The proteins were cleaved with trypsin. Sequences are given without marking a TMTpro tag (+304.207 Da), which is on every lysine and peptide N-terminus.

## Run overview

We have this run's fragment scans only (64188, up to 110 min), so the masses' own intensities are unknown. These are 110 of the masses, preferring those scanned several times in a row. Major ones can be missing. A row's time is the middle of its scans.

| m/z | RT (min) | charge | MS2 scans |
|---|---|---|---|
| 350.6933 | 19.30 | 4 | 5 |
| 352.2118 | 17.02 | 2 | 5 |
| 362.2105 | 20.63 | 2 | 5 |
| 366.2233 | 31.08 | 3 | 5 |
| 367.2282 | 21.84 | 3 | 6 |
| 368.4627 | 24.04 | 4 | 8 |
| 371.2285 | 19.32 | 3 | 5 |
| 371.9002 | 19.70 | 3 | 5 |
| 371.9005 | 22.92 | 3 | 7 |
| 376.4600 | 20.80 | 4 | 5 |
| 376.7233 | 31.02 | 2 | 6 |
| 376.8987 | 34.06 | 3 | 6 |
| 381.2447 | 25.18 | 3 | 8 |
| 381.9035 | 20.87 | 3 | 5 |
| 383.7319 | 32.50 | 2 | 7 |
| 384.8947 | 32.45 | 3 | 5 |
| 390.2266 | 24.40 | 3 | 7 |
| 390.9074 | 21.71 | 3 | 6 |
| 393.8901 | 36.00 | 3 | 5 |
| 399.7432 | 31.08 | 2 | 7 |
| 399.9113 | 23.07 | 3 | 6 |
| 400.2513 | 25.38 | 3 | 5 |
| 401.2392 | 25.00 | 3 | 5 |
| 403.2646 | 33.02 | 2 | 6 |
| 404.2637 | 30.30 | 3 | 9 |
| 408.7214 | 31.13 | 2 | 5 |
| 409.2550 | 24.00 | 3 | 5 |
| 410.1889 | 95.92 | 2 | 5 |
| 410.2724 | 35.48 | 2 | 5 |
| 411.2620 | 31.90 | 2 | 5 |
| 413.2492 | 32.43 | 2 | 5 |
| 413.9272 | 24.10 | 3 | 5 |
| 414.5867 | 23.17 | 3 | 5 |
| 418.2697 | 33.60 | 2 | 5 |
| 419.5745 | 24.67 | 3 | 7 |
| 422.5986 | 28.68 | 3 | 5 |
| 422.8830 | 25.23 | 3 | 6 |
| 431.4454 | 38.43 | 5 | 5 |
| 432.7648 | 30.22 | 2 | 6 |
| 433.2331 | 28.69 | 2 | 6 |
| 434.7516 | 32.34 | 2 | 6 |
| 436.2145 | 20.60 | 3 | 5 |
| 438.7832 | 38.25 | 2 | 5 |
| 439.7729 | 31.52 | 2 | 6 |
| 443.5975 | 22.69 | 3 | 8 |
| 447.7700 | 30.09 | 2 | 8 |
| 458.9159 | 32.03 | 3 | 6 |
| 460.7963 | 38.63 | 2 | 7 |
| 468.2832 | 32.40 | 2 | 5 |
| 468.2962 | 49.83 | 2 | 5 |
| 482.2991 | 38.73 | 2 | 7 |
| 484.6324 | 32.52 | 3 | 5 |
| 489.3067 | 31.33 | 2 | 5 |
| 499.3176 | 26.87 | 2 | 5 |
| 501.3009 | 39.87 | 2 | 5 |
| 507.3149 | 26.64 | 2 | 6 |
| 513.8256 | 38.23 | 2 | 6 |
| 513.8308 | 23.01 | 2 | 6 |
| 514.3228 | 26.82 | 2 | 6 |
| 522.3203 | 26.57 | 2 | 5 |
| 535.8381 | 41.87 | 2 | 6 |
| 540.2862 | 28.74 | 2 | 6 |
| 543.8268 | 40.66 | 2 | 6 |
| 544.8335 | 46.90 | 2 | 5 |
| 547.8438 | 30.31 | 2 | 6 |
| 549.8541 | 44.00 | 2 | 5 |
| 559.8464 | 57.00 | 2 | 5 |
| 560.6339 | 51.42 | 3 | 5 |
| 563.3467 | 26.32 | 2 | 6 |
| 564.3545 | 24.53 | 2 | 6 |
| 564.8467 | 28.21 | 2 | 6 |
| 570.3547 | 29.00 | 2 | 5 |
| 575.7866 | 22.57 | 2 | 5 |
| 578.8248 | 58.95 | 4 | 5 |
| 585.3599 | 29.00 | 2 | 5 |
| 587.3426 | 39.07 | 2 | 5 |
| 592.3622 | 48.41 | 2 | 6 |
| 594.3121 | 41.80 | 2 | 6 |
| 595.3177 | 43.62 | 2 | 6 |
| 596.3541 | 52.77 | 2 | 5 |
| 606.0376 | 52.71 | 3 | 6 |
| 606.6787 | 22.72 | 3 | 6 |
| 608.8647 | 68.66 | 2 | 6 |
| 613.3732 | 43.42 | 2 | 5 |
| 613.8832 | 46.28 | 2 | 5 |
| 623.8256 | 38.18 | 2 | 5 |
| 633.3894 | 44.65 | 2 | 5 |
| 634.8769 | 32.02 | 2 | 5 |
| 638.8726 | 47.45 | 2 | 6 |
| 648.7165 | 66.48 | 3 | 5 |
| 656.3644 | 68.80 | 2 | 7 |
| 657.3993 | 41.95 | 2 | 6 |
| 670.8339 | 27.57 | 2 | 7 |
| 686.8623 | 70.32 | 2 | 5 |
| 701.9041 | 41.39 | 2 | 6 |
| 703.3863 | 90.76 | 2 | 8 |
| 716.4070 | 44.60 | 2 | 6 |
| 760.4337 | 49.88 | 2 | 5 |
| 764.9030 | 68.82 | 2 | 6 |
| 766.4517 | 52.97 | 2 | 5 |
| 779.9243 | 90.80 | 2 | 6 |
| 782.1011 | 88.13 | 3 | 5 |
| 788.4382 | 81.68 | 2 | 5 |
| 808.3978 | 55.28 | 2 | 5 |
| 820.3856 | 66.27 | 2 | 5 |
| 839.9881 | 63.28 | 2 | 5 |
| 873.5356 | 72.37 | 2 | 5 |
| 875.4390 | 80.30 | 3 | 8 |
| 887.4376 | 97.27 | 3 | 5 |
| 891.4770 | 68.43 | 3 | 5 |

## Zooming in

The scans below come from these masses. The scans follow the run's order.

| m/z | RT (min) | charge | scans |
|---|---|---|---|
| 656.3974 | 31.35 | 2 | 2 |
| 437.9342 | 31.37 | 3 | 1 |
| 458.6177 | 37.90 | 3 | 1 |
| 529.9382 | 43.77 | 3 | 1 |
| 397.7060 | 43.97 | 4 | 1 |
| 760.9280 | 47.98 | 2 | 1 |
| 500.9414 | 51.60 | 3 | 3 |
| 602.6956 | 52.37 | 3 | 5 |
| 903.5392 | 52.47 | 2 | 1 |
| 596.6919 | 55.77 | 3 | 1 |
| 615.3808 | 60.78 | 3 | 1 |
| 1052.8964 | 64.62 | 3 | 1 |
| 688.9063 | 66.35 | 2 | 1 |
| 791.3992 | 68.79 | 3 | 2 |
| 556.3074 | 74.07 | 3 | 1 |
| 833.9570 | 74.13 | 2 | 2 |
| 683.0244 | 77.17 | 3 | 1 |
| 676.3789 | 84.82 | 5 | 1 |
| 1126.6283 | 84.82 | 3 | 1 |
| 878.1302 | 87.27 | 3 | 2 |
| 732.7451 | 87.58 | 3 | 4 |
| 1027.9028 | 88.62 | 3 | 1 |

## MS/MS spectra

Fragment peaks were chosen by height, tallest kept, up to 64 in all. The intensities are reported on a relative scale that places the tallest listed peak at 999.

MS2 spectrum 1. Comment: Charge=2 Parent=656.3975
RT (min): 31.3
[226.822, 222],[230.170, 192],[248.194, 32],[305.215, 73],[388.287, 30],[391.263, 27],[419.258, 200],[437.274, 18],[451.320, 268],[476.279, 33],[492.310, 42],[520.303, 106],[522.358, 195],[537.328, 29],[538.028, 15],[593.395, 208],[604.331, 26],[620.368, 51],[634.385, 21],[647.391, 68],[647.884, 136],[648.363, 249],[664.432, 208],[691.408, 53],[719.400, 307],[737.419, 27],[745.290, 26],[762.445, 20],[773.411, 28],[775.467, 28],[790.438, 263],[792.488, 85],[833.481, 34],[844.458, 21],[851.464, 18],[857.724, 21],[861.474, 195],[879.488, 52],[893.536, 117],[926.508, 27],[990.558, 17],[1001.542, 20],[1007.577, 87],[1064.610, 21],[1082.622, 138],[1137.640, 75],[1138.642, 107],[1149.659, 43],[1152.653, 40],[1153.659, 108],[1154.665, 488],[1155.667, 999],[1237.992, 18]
Peptide candidates: {"NTQAAAK": "99%"}
Fragment ions: [(719.400, "b(4)"), (451.320, "y(1)"), (790.438, "b(5)"), (648.363, "b(3)"), (664.432, "y(4)"), (593.395, "y(3)"), (419.258, "b(1)"), (861.474, "b(6)"), (522.358, "y(2)"), (647.884, "parent-NH3++"), (893.536, "y(6)"), (520.303, "b(2)"), (792.488, "y(5)"), (305.215, "tag ion"), (647.391, "parent-H2O++"), (691.408, "a(4)"), (620.368, "a(3)"), (492.310, "a(2)"), (833.481, "a(6)"), (775.467, "y(5)-NH3"), (773.411, "b(5)-NH3"), (391.263, "a(1)"), (762.445, "a(5)")]

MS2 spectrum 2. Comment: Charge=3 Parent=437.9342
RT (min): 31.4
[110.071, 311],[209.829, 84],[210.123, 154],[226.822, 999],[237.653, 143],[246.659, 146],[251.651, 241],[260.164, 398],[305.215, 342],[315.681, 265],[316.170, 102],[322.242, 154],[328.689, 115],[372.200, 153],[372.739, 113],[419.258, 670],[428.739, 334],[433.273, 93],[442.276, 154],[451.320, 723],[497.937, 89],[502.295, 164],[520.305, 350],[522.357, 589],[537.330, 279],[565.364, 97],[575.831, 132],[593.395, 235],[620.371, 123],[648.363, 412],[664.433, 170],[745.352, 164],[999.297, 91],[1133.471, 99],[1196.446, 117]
Same neutral mass as scan 1, in a different charge state and at about the same time. The peaks in common include that scan's b(1), b(2), b(3), y(1), y(2), y(3) and y(4).
Peptide candidates: {"NTQAAAK": "99%"}
Fragment ions: [(451.320, "y(1)"), (419.258, "b(1)"), (522.357, "y(2)"), (648.363, "b(3)"), (520.305, "b(2)"), (305.215, "tag ion"), (593.395, "y(3)"), (664.433, "y(4)"), (502.295, "b(2)-H2O"), (620.371, "a(3)")]

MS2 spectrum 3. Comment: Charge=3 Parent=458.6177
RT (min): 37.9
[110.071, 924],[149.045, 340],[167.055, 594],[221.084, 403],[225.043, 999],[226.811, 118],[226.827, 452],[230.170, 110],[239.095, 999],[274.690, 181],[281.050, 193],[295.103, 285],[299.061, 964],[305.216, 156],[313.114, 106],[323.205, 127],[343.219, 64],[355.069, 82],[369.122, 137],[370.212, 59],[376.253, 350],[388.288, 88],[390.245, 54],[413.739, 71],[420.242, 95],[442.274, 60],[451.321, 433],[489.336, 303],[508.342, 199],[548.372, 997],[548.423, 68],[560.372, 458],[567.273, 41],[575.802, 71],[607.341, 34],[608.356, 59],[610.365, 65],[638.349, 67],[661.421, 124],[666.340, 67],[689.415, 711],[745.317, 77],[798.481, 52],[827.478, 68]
Peptide candidates: {"AIAEHPK": "98%"}
Fragment ions: [(548.372, "y(2)"), (110.071, "imm. H"), (689.415, "b(4)"), (560.372, "b(3)"), (451.321, "y(1)"), (376.253, "b(1)"), (489.336, "b(2)"), (274.690, "y(2)++"), (305.216, "tag ion"), (661.421, "a(4)"), (413.739, "b(5)++"), (343.219, "y(3)++")]

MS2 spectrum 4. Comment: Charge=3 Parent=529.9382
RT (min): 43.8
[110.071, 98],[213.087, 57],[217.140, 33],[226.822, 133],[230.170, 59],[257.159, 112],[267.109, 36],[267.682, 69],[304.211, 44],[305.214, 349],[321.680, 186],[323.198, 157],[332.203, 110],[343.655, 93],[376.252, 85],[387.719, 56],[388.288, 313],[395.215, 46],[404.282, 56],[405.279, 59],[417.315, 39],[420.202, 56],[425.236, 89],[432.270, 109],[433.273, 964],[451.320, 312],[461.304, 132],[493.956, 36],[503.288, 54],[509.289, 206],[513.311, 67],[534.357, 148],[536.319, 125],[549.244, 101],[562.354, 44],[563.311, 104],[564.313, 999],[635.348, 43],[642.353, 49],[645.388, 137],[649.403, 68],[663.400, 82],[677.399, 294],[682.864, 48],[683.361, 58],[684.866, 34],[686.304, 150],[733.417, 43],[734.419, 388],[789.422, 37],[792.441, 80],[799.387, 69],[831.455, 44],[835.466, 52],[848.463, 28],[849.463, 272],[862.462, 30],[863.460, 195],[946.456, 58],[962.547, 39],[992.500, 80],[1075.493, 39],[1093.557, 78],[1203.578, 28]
Peptide candidates: {"AHEFLHEMNR": "99%"}
Fragment ions: [(305.214, "tag ion"), (321.680, "b(3)++"), (686.304, "y(5)"), (257.159, "b(2)++"), (549.244, "y(4)"), (110.071, "imm. H"), (343.655, "y(5)++"), (376.252, "b(1)"), (799.387, "y(6)"), (513.311, "b(2)"), (946.456, "y(7)"), (420.202, "y(3)"), (642.353, "b(3)"), (395.215, "b(4)++"), (1075.493, "y(8)"), (789.422, "b(4)")]

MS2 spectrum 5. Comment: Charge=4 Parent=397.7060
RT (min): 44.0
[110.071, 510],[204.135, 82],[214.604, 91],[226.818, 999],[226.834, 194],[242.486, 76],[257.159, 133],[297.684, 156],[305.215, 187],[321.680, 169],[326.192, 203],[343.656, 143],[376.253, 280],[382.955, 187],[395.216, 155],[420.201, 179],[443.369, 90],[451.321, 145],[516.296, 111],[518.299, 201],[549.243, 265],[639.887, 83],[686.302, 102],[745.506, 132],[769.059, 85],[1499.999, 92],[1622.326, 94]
The same neutral mass as scan 4, at another charge and at about the same time. Shared peaks include that scan's b(1), b(2)++, b(3)++, b(4)++, y(3), y(4), y(5) and y(5)++.
Peptide candidates: {"AHEFLHEMNR": "99%"}
Fragment ions: [(110.071, "imm. H"), (376.253, "b(1)"), (549.243, "y(4)"), (305.215, "tag ion"), (420.201, "y(3)"), (321.680, "b(3)++"), (395.216, "b(4)++"), (343.656, "y(5)++"), (257.159, "b(2)++"), (686.302, "y(5)")]

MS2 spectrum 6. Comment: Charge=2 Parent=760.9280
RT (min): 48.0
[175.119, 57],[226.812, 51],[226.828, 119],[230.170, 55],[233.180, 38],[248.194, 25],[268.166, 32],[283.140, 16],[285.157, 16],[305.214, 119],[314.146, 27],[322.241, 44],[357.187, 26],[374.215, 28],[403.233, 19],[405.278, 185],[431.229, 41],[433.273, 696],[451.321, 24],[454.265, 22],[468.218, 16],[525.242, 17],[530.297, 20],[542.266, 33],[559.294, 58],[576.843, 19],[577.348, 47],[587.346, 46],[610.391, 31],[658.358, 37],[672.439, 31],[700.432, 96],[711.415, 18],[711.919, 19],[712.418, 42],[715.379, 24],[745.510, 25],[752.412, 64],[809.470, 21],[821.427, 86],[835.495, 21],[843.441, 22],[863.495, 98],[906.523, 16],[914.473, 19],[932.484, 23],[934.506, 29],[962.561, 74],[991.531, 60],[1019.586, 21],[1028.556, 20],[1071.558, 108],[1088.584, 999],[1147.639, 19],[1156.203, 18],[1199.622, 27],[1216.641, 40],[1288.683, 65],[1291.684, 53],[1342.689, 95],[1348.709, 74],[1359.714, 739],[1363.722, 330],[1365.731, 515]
Peptide candidates: {"QPGLYVGQQAR": "99%"}
Fragment ions: [(1088.584, "y(10)"), (433.273, "b(1)"), (405.278, "a(1)"), (305.214, "tag ion"), (1071.558, "y(10)-NH3"), (863.495, "b(5)"), (700.432, "b(4)"), (821.427, "y(7)"), (962.561, "b(6)"), (752.412, "parent-NH3++"), (991.531, "y(9)"), (559.294, "y(5)"), (175.119, "y(1)"), (587.346, "b(3)"), (431.229, "int PGLY"), (658.358, "y(6)"), (542.266, "y(5)-NH3"), (268.166, "int PGL"), (672.439, "a(4)"), (934.506, "y(8)"), (374.215, "y(3)"), (314.146, "int GQQ"), (357.187, "y(3)-NH3"), (1019.586, "b(7)"), (835.495, "a(5)"), (530.297, "int PGLYV"), (1147.639, "b(8)"), (285.157, "int VGQ")]

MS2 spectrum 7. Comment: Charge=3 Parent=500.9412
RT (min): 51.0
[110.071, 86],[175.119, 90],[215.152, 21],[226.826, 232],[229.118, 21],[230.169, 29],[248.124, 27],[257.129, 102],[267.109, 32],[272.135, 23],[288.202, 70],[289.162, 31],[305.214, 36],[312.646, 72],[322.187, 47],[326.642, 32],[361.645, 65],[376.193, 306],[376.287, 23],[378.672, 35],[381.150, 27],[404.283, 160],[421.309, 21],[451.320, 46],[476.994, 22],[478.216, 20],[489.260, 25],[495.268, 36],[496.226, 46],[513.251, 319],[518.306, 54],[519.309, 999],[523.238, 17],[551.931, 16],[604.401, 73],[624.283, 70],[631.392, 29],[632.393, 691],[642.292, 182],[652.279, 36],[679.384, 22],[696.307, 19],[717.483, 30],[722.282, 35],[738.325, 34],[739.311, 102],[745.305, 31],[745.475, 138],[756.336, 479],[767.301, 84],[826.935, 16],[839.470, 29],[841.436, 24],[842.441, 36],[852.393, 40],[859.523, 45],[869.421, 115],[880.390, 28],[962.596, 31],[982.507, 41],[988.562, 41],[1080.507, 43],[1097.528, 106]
Peptide candidates: {"VDLLNQ[Deamidated]HSNR": "99%"}
Fragment ions: [(519.309, "b(2)"), (632.393, "b(3)"), (756.336, "y(6)"), (513.251, "y(4)"), (376.193, "y(3)"), (642.292, "y(5)"), (404.283, "b(1)"), (745.475, "b(4)"), (869.421, "y(7)"), (1097.528, "y(9)"), (739.311, "y(6)-NH3"), (257.129, "y(4)++"), (175.119, "y(1)"), (110.071, "imm. H"), (604.401, "a(3)"), (312.646, "y(5)-H2O++"), (624.283, "y(5)-H2O"), (496.226, "y(4)-NH3"), (859.523, "b(5)"), (1080.507, "y(9)-NH3"), (982.507, "y(8)"), (988.562, "b(6)"), (852.393, "y(7)-NH3"), (305.214, "tag ion"), (495.268, "parent-NH3+++"), (378.672, "y(6)++"), (738.325, "y(6)-H2O"), (267.109, "int Q[Deamidated]H"), (289.162, "y(2)"), (717.483, "a(4)"), (381.150, "int NQ[Deamidated]H"), (248.124, "y(4)-H2O++"), (272.135, "y(2)-NH3"), (376.287, "a(1)"), (229.118, "int DL")]

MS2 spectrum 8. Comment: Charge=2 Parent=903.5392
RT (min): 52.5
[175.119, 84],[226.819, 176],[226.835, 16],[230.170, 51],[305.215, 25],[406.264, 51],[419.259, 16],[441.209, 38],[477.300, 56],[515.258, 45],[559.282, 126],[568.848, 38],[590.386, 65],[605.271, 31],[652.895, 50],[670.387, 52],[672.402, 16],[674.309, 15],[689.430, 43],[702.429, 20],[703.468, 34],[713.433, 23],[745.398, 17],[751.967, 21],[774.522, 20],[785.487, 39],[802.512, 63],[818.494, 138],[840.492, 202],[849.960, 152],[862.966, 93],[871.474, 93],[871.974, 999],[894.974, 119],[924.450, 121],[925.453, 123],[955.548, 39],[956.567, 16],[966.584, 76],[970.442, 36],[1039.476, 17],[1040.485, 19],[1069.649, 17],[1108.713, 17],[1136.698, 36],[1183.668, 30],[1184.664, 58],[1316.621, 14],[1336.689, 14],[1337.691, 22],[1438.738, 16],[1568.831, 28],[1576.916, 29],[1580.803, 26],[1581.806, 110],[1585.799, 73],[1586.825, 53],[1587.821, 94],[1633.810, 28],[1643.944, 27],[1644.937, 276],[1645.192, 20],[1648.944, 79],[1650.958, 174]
Peptide candidates: {"NKDGIPAVVER": "90%"}
Fragment ions: [(840.492, "y(8)"), (175.119, "y(1)"), (966.584, "b(3)"), (670.387, "y(6)"), (652.895, "b(7)++"), (568.848, "b(5)++"), (1136.698, "b(5)"), (305.215, "tag ion"), (751.967, "b(9)++"), (702.429, "b(8)++"), (419.259, "b(1)")]

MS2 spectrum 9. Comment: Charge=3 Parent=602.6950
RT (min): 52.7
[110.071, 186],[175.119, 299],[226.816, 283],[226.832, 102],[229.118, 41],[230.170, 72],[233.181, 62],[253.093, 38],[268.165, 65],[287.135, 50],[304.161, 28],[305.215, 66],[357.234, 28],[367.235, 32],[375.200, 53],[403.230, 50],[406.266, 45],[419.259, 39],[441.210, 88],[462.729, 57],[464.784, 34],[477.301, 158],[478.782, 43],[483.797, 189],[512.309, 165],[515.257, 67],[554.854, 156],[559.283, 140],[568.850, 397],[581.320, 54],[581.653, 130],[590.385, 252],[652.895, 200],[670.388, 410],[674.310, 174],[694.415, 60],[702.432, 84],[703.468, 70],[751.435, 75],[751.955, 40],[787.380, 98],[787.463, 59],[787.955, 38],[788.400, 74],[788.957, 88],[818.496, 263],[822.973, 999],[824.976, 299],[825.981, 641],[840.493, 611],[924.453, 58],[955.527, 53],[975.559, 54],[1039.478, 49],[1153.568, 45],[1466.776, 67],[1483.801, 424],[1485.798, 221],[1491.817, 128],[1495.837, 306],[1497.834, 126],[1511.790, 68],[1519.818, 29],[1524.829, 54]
The same neutral mass as scan 8, in a different charge state and at about the same time. Recurring here: scan 8's b(1), b(5)++, b(7)++, b(8)++, y(1), y(6) and y(8).
Peptide candidates: {"NKDGIPAVVER": "99%"}
Fragment ions: [(840.493, "y(8)"), (670.388, "y(6)"), (568.850, "b(5)++"), (175.119, "y(1)"), (652.895, "b(7)++"), (483.797, "b(3)++"), (512.309, "b(4)++"), (702.432, "b(8)++"), (305.215, "tag ion"), (268.165, "int GIP"), (694.415, "y(10)++"), (955.527, "y(9)"), (287.135, "y(2)-NH3"), (403.230, "y(3)"), (419.259, "b(1)"), (367.235, "int PAVV"), (304.161, "y(2)")]

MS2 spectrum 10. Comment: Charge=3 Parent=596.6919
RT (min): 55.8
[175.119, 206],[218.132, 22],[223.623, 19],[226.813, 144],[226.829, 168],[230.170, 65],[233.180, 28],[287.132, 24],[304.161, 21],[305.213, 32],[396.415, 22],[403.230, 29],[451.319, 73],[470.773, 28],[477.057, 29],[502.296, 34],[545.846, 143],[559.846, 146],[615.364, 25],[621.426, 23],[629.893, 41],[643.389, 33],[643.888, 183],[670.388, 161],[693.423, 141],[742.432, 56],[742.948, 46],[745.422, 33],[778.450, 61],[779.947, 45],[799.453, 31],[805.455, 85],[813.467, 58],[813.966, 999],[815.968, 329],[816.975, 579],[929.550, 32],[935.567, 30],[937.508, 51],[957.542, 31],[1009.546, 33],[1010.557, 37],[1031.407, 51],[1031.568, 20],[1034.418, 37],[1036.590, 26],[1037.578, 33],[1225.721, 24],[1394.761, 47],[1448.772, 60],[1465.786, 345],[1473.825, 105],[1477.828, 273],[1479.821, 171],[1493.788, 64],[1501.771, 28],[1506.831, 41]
Against scan 9, this peptide measures about 18.01 Da lighter. The peaks in common include that scan's y(1), y(2), y(3) and y(6). Moved by the same mass, divided by the ion's charge: scan 9's b(5)++ to 559.846, b(7)++ to 643.888, b(8)++ to 693.423, y(9) to 937.508.
Peptide candidates: {"NKD[Dehydrated]GIPAVVER": "75%"}
Fragment ions: [(175.119, "y(1)"), (643.888, "b(7)++"), (670.388, "y(6)"), (559.846, "b(5)++"), (693.423, "b(8)++"), (937.508, "y(9)"), (502.296, "y(4)"), (305.213, "tag ion"), (403.230, "y(3)"), (287.132, "y(2)-NH3"), (304.161, "y(2)")]

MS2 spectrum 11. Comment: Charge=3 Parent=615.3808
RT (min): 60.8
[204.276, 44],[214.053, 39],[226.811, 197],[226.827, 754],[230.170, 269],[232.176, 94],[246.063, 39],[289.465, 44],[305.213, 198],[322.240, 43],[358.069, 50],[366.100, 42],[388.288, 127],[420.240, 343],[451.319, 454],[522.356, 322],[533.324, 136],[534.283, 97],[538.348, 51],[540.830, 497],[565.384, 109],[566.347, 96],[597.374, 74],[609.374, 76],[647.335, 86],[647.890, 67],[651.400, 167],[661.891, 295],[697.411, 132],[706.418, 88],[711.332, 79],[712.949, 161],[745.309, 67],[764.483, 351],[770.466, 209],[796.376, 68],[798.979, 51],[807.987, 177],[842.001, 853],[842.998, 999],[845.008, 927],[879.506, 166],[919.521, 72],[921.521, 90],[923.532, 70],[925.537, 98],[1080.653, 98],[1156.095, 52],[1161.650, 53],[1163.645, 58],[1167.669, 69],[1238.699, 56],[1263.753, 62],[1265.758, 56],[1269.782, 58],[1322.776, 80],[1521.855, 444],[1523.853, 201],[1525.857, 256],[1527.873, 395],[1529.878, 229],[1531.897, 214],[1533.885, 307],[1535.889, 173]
Peptide candidates: {"DLKDLEAK": "99%"}
Fragment ions: [(540.830, "b(4)++"), (451.319, "y(1)"), (764.483, "y(4)"), (420.240, "b(1)"), (522.356, "y(2)"), (661.891, "b(6)++"), (305.213, "tag ion"), (651.400, "y(3)"), (879.506, "y(5)"), (712.949, "y(7)++"), (533.324, "b(2)"), (697.411, "b(7)++"), (1080.653, "b(4)"), (1322.776, "b(6)"), (609.374, "parent-H2O+++"), (597.374, "b(5)++"), (647.890, "y(6)-NH3++")]

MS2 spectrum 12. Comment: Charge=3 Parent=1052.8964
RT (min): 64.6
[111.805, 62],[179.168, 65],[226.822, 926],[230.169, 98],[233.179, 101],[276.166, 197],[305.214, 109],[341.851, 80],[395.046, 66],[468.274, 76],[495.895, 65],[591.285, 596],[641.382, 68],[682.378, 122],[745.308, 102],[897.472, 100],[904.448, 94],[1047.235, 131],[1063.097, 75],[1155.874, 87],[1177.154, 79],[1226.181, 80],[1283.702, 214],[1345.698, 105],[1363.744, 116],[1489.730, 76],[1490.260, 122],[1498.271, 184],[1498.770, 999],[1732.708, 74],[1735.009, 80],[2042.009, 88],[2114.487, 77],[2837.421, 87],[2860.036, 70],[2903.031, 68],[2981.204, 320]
Peptide candidates: {"YGYQKDQAEKEVVDWETR": "90%"}
Fragment ions: [(591.285, "y(4)"), (1283.702, "b(14)++"), (276.166, "y(2)"), (682.378, "b(6)++"), (1363.744, "b(6)"), (305.214, "tag ion"), (897.472, "y(12)++"), (904.448, "y(7)"), (1226.181, "b(13)++"), (468.274, "b(1)")]

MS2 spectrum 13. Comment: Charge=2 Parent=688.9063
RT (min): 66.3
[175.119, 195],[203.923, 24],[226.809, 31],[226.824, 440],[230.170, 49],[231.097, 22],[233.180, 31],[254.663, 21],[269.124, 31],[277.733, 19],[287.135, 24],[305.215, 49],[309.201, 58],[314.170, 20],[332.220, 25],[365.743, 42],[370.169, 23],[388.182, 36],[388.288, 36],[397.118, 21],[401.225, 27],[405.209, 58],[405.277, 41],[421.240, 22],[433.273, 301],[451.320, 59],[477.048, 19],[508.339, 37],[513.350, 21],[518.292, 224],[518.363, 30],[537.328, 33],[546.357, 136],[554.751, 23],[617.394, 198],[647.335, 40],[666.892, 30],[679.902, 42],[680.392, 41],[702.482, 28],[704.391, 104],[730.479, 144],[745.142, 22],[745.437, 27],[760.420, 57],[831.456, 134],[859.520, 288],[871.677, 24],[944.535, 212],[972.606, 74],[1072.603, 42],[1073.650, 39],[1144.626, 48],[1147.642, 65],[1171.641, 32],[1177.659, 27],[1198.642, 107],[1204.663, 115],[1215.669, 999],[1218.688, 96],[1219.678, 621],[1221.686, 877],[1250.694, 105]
Peptide candidates: {"QIALELTER": "99%"}
Fragment ions: [(433.273, "b(1)"), (859.520, "b(5)"), (518.292, "y(4)"), (944.535, "y(8)"), (617.394, "b(3)"), (175.119, "y(1)"), (730.479, "b(4)"), (546.357, "b(2)"), (831.456, "y(7)"), (972.606, "b(6)"), (405.209, "y(3)"), (760.420, "y(6)"), (305.215, "tag ion"), (679.902, "parent-H2O++"), (405.277, "a(1)"), (680.392, "parent-NH3++"), (647.335, "y(5)"), (1073.650, "b(7)"), (388.182, "y(3)-NH3"), (518.363, "a(2)"), (702.482, "a(4)"), (287.135, "y(2)-NH3"), (314.170, "int ALE")]

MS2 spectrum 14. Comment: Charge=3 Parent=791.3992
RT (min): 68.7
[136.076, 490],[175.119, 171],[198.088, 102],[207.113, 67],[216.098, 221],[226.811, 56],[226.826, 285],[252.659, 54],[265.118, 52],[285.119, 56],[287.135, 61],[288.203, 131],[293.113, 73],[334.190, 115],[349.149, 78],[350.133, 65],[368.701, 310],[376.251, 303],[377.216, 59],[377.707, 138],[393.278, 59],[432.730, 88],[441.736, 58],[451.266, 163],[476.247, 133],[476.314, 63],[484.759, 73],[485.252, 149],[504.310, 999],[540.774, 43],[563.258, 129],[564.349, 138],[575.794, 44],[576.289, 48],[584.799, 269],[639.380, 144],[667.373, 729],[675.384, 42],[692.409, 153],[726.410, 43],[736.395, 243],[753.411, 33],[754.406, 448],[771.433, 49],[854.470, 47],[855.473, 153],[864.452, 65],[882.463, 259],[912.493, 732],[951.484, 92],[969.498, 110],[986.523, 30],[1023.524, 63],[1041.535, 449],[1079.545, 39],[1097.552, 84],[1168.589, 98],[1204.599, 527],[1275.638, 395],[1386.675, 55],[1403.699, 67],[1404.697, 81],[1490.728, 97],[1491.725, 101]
Peptide candidates: {"AQYSQSQAYEGYQLYLR": "99%"}
Fragment ions: [(504.310, "b(2)"), (912.493, "y(7)"), (667.373, "b(3)"), (1204.599, "y(9)"), (136.076, "imm. Y"), (1041.535, "y(8)"), (754.406, "b(4)"), (1275.638, "y(10)"), (376.251, "b(1)"), (882.463, "b(5)"), (736.395, "b(4)-H2O"), (216.098, "int SQ"), (175.119, "y(1)"), (451.266, "y(3)"), (692.409, "y(5)"), (855.473, "y(6)"), (639.380, "a(3)"), (564.349, "y(4)"), (288.203, "y(2)"), (969.498, "b(6)"), (198.088, "int SQ-H2O"), (1491.725, "y(12) M+1"), (1168.589, "b(8)"), (1490.728, "y(12)"), (951.484, "b(6)-H2O"), (1097.552, "b(7)"), (1404.697, "y(11) M+1"), (349.149, "int GYQ"), (293.113, "int YE"), (1403.699, "y(11)"), (350.133, "int YEG"), (864.452, "b(5)-H2O"), (1023.524, "y(8)-H2O"), (476.314, "a(2)"), (287.135, "int SQA"), (1386.675, "y(11)-NH3"), (265.118, "int YE-CO"), (854.470, "a(5)"), (726.410, "a(4)"), (675.384, "y(5)-NH3"), (1079.545, "b(7)-H2O")]

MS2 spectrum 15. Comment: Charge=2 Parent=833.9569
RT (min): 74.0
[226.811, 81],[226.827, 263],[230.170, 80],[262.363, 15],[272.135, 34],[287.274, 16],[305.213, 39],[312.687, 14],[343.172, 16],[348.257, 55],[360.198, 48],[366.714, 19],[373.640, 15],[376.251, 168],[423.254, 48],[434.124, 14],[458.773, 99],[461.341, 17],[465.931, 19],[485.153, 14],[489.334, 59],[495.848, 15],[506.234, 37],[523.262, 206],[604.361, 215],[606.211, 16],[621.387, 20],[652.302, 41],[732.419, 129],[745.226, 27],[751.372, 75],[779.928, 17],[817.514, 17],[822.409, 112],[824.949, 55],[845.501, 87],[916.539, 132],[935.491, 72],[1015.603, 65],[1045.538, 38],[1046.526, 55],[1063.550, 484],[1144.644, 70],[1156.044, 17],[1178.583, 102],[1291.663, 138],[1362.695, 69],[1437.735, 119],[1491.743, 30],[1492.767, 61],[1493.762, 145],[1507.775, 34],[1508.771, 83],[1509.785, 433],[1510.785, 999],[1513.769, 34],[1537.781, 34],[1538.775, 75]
Peptide candidates: {"ALDQLAVEYAGGR": "99%"}
Fragment ions: [(1063.550, "y(10)"), (604.361, "b(3)"), (523.262, "y(5)"), (376.251, "b(1)"), (1291.663, "y(12)"), (916.539, "b(6)"), (732.419, "b(4)"), (822.409, "y(8)"), (1178.583, "y(11)"), (845.501, "b(5)"), (751.372, "y(7)"), (935.491, "y(9)"), (1144.644, "b(8)"), (1015.603, "b(7)"), (489.334, "b(2)"), (824.949, "parent-H2O++"), (1046.526, "y(10)-NH3"), (348.257, "a(1)"), (360.198, "y(4)"), (652.302, "y(6)"), (305.213, "tag ion"), (1045.538, "y(10)-H2O"), (506.234, "y(5)-NH3"), (272.135, "y(3)-NH3"), (461.341, "a(2)"), (343.172, "y(4)-NH3")]

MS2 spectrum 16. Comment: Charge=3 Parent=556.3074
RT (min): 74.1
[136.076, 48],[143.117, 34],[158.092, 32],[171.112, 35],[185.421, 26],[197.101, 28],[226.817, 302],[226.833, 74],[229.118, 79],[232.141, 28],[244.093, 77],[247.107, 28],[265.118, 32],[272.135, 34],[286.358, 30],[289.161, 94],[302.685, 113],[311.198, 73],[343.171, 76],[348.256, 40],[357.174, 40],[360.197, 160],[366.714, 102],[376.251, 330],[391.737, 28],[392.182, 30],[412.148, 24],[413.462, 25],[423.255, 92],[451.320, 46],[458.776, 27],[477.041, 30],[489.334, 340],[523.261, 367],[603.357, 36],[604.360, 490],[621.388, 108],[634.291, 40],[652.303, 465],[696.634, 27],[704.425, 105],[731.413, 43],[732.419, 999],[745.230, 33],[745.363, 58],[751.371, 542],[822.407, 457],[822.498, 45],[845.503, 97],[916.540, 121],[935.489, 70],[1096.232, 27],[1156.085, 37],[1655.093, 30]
Same neutral mass as scan 15, in a different charge state and at about the same time. The peaks in common include scan 15's b(5), b(6), y(4), y(5), y(6), y(7), y(8) and y(9).
Peptide candidates: {"ALDQLAVEYAGGR": "99%"}
Fragment ions: [(732.419, "b(4)"), (751.371, "y(7)"), (604.360, "b(3)"), (652.303, "y(6)"), (822.407, "y(8)"), (523.261, "y(5)"), (489.334, "b(2)"), (376.251, "b(1)"), (360.197, "y(4)"), (916.540, "b(6)"), (704.425, "a(4)"), (845.503, "b(5)"), (289.161, "y(3)"), (229.118, "int LD"), (244.093, "int DQ"), (343.171, "y(4)-NH3"), (935.489, "y(9)"), (136.076, "imm. Y"), (348.256, "a(1)"), (634.291, "y(6)-H2O"), (357.174, "int LDQ"), (171.112, "int AV"), (143.117, "int AV-CO"), (272.135, "y(3)-NH3"), (158.092, "y(1)-NH3"), (392.182, "int VEY"), (232.141, "y(2)")]

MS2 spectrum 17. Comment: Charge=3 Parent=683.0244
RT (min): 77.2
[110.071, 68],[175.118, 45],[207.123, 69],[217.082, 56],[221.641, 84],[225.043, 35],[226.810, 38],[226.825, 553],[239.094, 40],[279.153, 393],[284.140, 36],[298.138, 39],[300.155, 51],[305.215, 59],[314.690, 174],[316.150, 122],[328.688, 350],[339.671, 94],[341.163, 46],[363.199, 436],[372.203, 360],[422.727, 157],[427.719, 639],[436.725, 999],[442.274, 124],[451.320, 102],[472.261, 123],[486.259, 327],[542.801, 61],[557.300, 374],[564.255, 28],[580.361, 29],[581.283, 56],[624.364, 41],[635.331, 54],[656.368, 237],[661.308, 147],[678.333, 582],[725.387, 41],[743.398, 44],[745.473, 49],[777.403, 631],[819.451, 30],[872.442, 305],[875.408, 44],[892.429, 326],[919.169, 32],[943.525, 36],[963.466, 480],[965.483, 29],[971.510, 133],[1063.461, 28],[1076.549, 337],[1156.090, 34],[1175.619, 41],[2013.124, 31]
Peptide candidates: {"HDVSEVIADVPWGYR": "99%"}
Fragment ions: [(436.725, "b(5)++"), (427.719, "b(5)-H2O++"), (777.403, "y(6)"), (678.333, "y(5)"), (963.466, "y(8)"), (363.199, "b(4)-H2O++"), (279.153, "b(2)++"), (557.300, "b(2)"), (372.203, "b(4)++"), (328.688, "b(3)++"), (1076.549, "y(9)"), (486.259, "b(6)++"), (892.429, "y(7)"), (872.442, "b(5)"), (656.368, "b(3)"), (661.308, "y(5)-NH3"), (971.510, "b(6)"), (442.274, "b(1)"), (316.150, "int VSE"), (339.671, "y(5)++"), (221.641, "b(1)++"), (110.071, "imm. H"), (542.801, "b(7)++"), (305.215, "tag ion"), (217.082, "int SE"), (581.283, "y(4)"), (300.155, "int IAD"), (341.163, "int PWG"), (175.118, "y(1)"), (743.398, "b(4)"), (875.408, "y(7)-NH3"), (725.387, "b(4)-H2O"), (1175.619, "y(10)"), (298.138, "int VSE-H2O"), (284.140, "int PW"), (564.255, "y(4)-NH3")]

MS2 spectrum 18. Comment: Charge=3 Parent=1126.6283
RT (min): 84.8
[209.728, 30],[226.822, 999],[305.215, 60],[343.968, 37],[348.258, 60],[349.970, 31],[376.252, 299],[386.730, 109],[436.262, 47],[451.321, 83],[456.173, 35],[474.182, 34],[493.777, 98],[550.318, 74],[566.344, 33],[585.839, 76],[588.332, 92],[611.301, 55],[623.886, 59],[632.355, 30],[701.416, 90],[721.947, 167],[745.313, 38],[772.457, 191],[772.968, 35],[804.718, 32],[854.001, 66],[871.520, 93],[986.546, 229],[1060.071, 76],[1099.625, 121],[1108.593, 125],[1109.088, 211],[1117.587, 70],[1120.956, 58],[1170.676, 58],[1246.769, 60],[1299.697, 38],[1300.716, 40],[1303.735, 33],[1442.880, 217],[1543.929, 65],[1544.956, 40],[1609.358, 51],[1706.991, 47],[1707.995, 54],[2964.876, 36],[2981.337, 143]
Peptide candidates: {"APDLAVDIAEGDTVYTPVTFKDK": "99%"}
Fragment ions: [(376.252, "b(1)"), (986.546, "b(7)"), (1442.880, "y(7)"), (772.457, "b(5)"), (721.947, "y(7)++"), (1099.625, "b(8)"), (871.520, "b(6)"), (588.332, "b(3)"), (701.416, "b(4)"), (451.321, "y(1)"), (854.001, "y(9)++"), (1543.929, "y(8)"), (1246.769, "y(5)"), (348.258, "a(1)"), (305.215, "tag ion"), (623.886, "y(5)++"), (1120.956, "parent-NH3+++"), (1170.676, "b(9)"), (611.301, "int PDLAVD"), (1707.995, "y(9) M+1"), (1706.991, "y(9)"), (1299.697, "b(10)"), (566.344, "y(2)"), (1303.735, "y(18)++")]

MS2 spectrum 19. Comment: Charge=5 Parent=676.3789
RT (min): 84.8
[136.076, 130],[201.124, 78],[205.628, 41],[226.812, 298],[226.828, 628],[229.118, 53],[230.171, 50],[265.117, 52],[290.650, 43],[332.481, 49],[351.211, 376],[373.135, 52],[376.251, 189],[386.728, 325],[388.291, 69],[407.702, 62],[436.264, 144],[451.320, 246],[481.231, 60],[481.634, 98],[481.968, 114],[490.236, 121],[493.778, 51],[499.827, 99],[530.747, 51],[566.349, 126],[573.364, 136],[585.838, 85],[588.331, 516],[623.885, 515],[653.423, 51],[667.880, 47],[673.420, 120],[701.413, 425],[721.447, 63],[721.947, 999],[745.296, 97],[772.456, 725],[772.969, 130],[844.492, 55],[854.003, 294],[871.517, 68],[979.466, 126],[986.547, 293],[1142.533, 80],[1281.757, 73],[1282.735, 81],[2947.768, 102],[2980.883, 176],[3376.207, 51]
Same neutral mass as scan 18, in a different charge state and at about the same time. The peaks in common include scan 18's b(5), b(6), b(7), y(1), y(2), y(5)++, y(7)++ and y(9)++.
Peptide candidates: {"APDLAVDIAEGDTVYTPVTFKDK": "99%"}
Fragment ions: [(721.947, "y(7)++"), (772.456, "b(5)"), (588.331, "b(3)"), (623.885, "y(5)++"), (701.413, "b(4)"), (854.003, "y(9)++"), (986.547, "b(7)"), (451.320, "y(1)"), (376.251, "b(1)"), (573.364, "y(4)++"), (136.076, "imm. Y"), (566.349, "y(2)"), (673.420, "y(6)++"), (481.968, "y(7)+++ M+1"), (499.827, "y(3)++"), (481.634, "y(7)+++"), (201.124, "int TV"), (871.517, "b(6)"), (229.118, "int DL"), (265.117, "int YT"), (373.135, "int AEGD")]

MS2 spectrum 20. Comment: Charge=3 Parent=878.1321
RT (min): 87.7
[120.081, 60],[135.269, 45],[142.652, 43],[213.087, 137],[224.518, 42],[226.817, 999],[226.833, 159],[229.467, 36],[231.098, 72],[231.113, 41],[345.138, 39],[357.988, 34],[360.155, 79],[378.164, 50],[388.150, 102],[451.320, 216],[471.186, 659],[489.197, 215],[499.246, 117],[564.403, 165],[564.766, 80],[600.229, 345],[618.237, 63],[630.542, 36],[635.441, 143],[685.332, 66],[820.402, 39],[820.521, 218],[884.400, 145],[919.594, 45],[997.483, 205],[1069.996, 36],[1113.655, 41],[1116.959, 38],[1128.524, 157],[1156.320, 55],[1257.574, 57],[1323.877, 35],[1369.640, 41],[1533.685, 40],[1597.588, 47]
Peptide candidates: {"M[Oxidation]TDSELMQLSEQVGQALK": "99%"}
Fragment ions: [(820.521, "y(5)"), (451.320, "y(1)"), (997.483, "b(6)"), (564.403, "y(2)"), (1128.524, "b(7)"), (884.400, "b(5)"), (635.441, "y(3)"), (919.594, "y(6)"), (820.402, "b(5)-CH4SO"), (345.138, "int SEQ")]

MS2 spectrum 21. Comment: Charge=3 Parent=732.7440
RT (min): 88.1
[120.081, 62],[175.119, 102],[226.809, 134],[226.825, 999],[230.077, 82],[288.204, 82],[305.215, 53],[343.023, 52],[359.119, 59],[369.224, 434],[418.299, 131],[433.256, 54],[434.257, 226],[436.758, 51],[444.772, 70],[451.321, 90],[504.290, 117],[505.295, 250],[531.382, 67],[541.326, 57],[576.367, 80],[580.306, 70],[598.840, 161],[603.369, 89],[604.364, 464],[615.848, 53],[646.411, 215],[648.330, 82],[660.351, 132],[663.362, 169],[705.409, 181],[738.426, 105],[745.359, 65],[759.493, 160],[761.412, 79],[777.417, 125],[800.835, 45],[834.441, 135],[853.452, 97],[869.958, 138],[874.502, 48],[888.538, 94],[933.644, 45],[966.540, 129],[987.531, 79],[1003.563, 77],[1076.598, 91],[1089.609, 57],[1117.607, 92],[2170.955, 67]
Peptide candidates: {"IIDLEDNLLDQQIPPR": "99%"}
Fragment ions: [(369.224, "y(3)"), (646.411, "b(3)"), (759.493, "b(4)"), (418.299, "b(1)"), (966.540, "y(8)"), (738.426, "y(6)"), (175.119, "y(1)"), (853.452, "y(7)"), (888.538, "b(5)"), (1117.607, "b(7)"), (1003.563, "b(6)"), (531.382, "b(2)"), (359.119, "int EDN"), (1089.609, "a(7)"), (305.215, "tag ion")]

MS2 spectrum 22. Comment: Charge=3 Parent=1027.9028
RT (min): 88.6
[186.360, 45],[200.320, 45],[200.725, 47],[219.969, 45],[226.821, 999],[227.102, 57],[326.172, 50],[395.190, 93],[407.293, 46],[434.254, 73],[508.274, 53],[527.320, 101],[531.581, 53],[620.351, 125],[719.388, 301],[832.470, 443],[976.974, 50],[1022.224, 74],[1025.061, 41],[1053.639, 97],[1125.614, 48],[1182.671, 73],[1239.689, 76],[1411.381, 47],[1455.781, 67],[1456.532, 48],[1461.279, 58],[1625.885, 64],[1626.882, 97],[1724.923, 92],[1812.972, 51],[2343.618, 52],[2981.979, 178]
Peptide candidates: {"EGLDIPEVSLVGITDADKEGFLR": "90%"}
Fragment ions: [(832.470, "b(5)"), (719.388, "b(4)"), (620.351, "y(8)++"), (527.320, "y(6)++"), (1053.639, "y(6)"), (1626.882, "y(12) M+1"), (1724.923, "y(13)"), (1239.689, "y(8)"), (1022.224, "parent-NH3+++"), (434.254, "b(1)"), (1455.781, "y(10)"), (1625.885, "y(12)"), (227.102, "int PE"), (326.172, "int DIP"), (1125.614, "y(18)++")]

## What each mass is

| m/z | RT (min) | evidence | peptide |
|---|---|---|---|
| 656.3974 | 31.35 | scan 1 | NTQAAAK |
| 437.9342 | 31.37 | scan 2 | NTQAAAK |
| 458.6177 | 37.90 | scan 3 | AIAEHPK |
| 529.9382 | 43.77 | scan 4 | AHEFLHEMNR |
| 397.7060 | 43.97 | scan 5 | AHEFLHEMNR |
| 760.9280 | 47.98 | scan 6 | QPGLYVGQQAR |
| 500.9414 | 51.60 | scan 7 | VDLLNQ[Deamidated]HSNR |
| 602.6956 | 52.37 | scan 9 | NKDGIPAVVER |
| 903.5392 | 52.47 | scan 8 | NKDGIPAVVER |
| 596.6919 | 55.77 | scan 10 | NKD[Dehydrated]GIPAVVER (uncertain) |
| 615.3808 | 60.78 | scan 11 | DLKDLEAK |
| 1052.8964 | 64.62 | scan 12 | YGYQKDQAEKEVVDWETR |
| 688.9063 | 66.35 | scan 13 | QIALELTER |
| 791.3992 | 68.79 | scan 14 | AQYSQSQAYEGYQLYLR |
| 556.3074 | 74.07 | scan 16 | ALDQLAVEYAGGR |
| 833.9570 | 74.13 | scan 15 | ALDQLAVEYAGGR |
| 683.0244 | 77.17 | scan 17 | HDVSEVIADVPWGYR |
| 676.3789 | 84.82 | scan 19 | APDLAVDIAEGDTVYTPVTFKDK |
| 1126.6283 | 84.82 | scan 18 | APDLAVDIAEGDTVYTPVTFKDK |
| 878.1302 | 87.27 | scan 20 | M[Oxidation]TDSELMQLSEQVGQALK |
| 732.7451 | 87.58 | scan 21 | IIDLEDNLLDQQIPPR |
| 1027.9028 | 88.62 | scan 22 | EGLDIPEVSLVGITDADKEGFLR |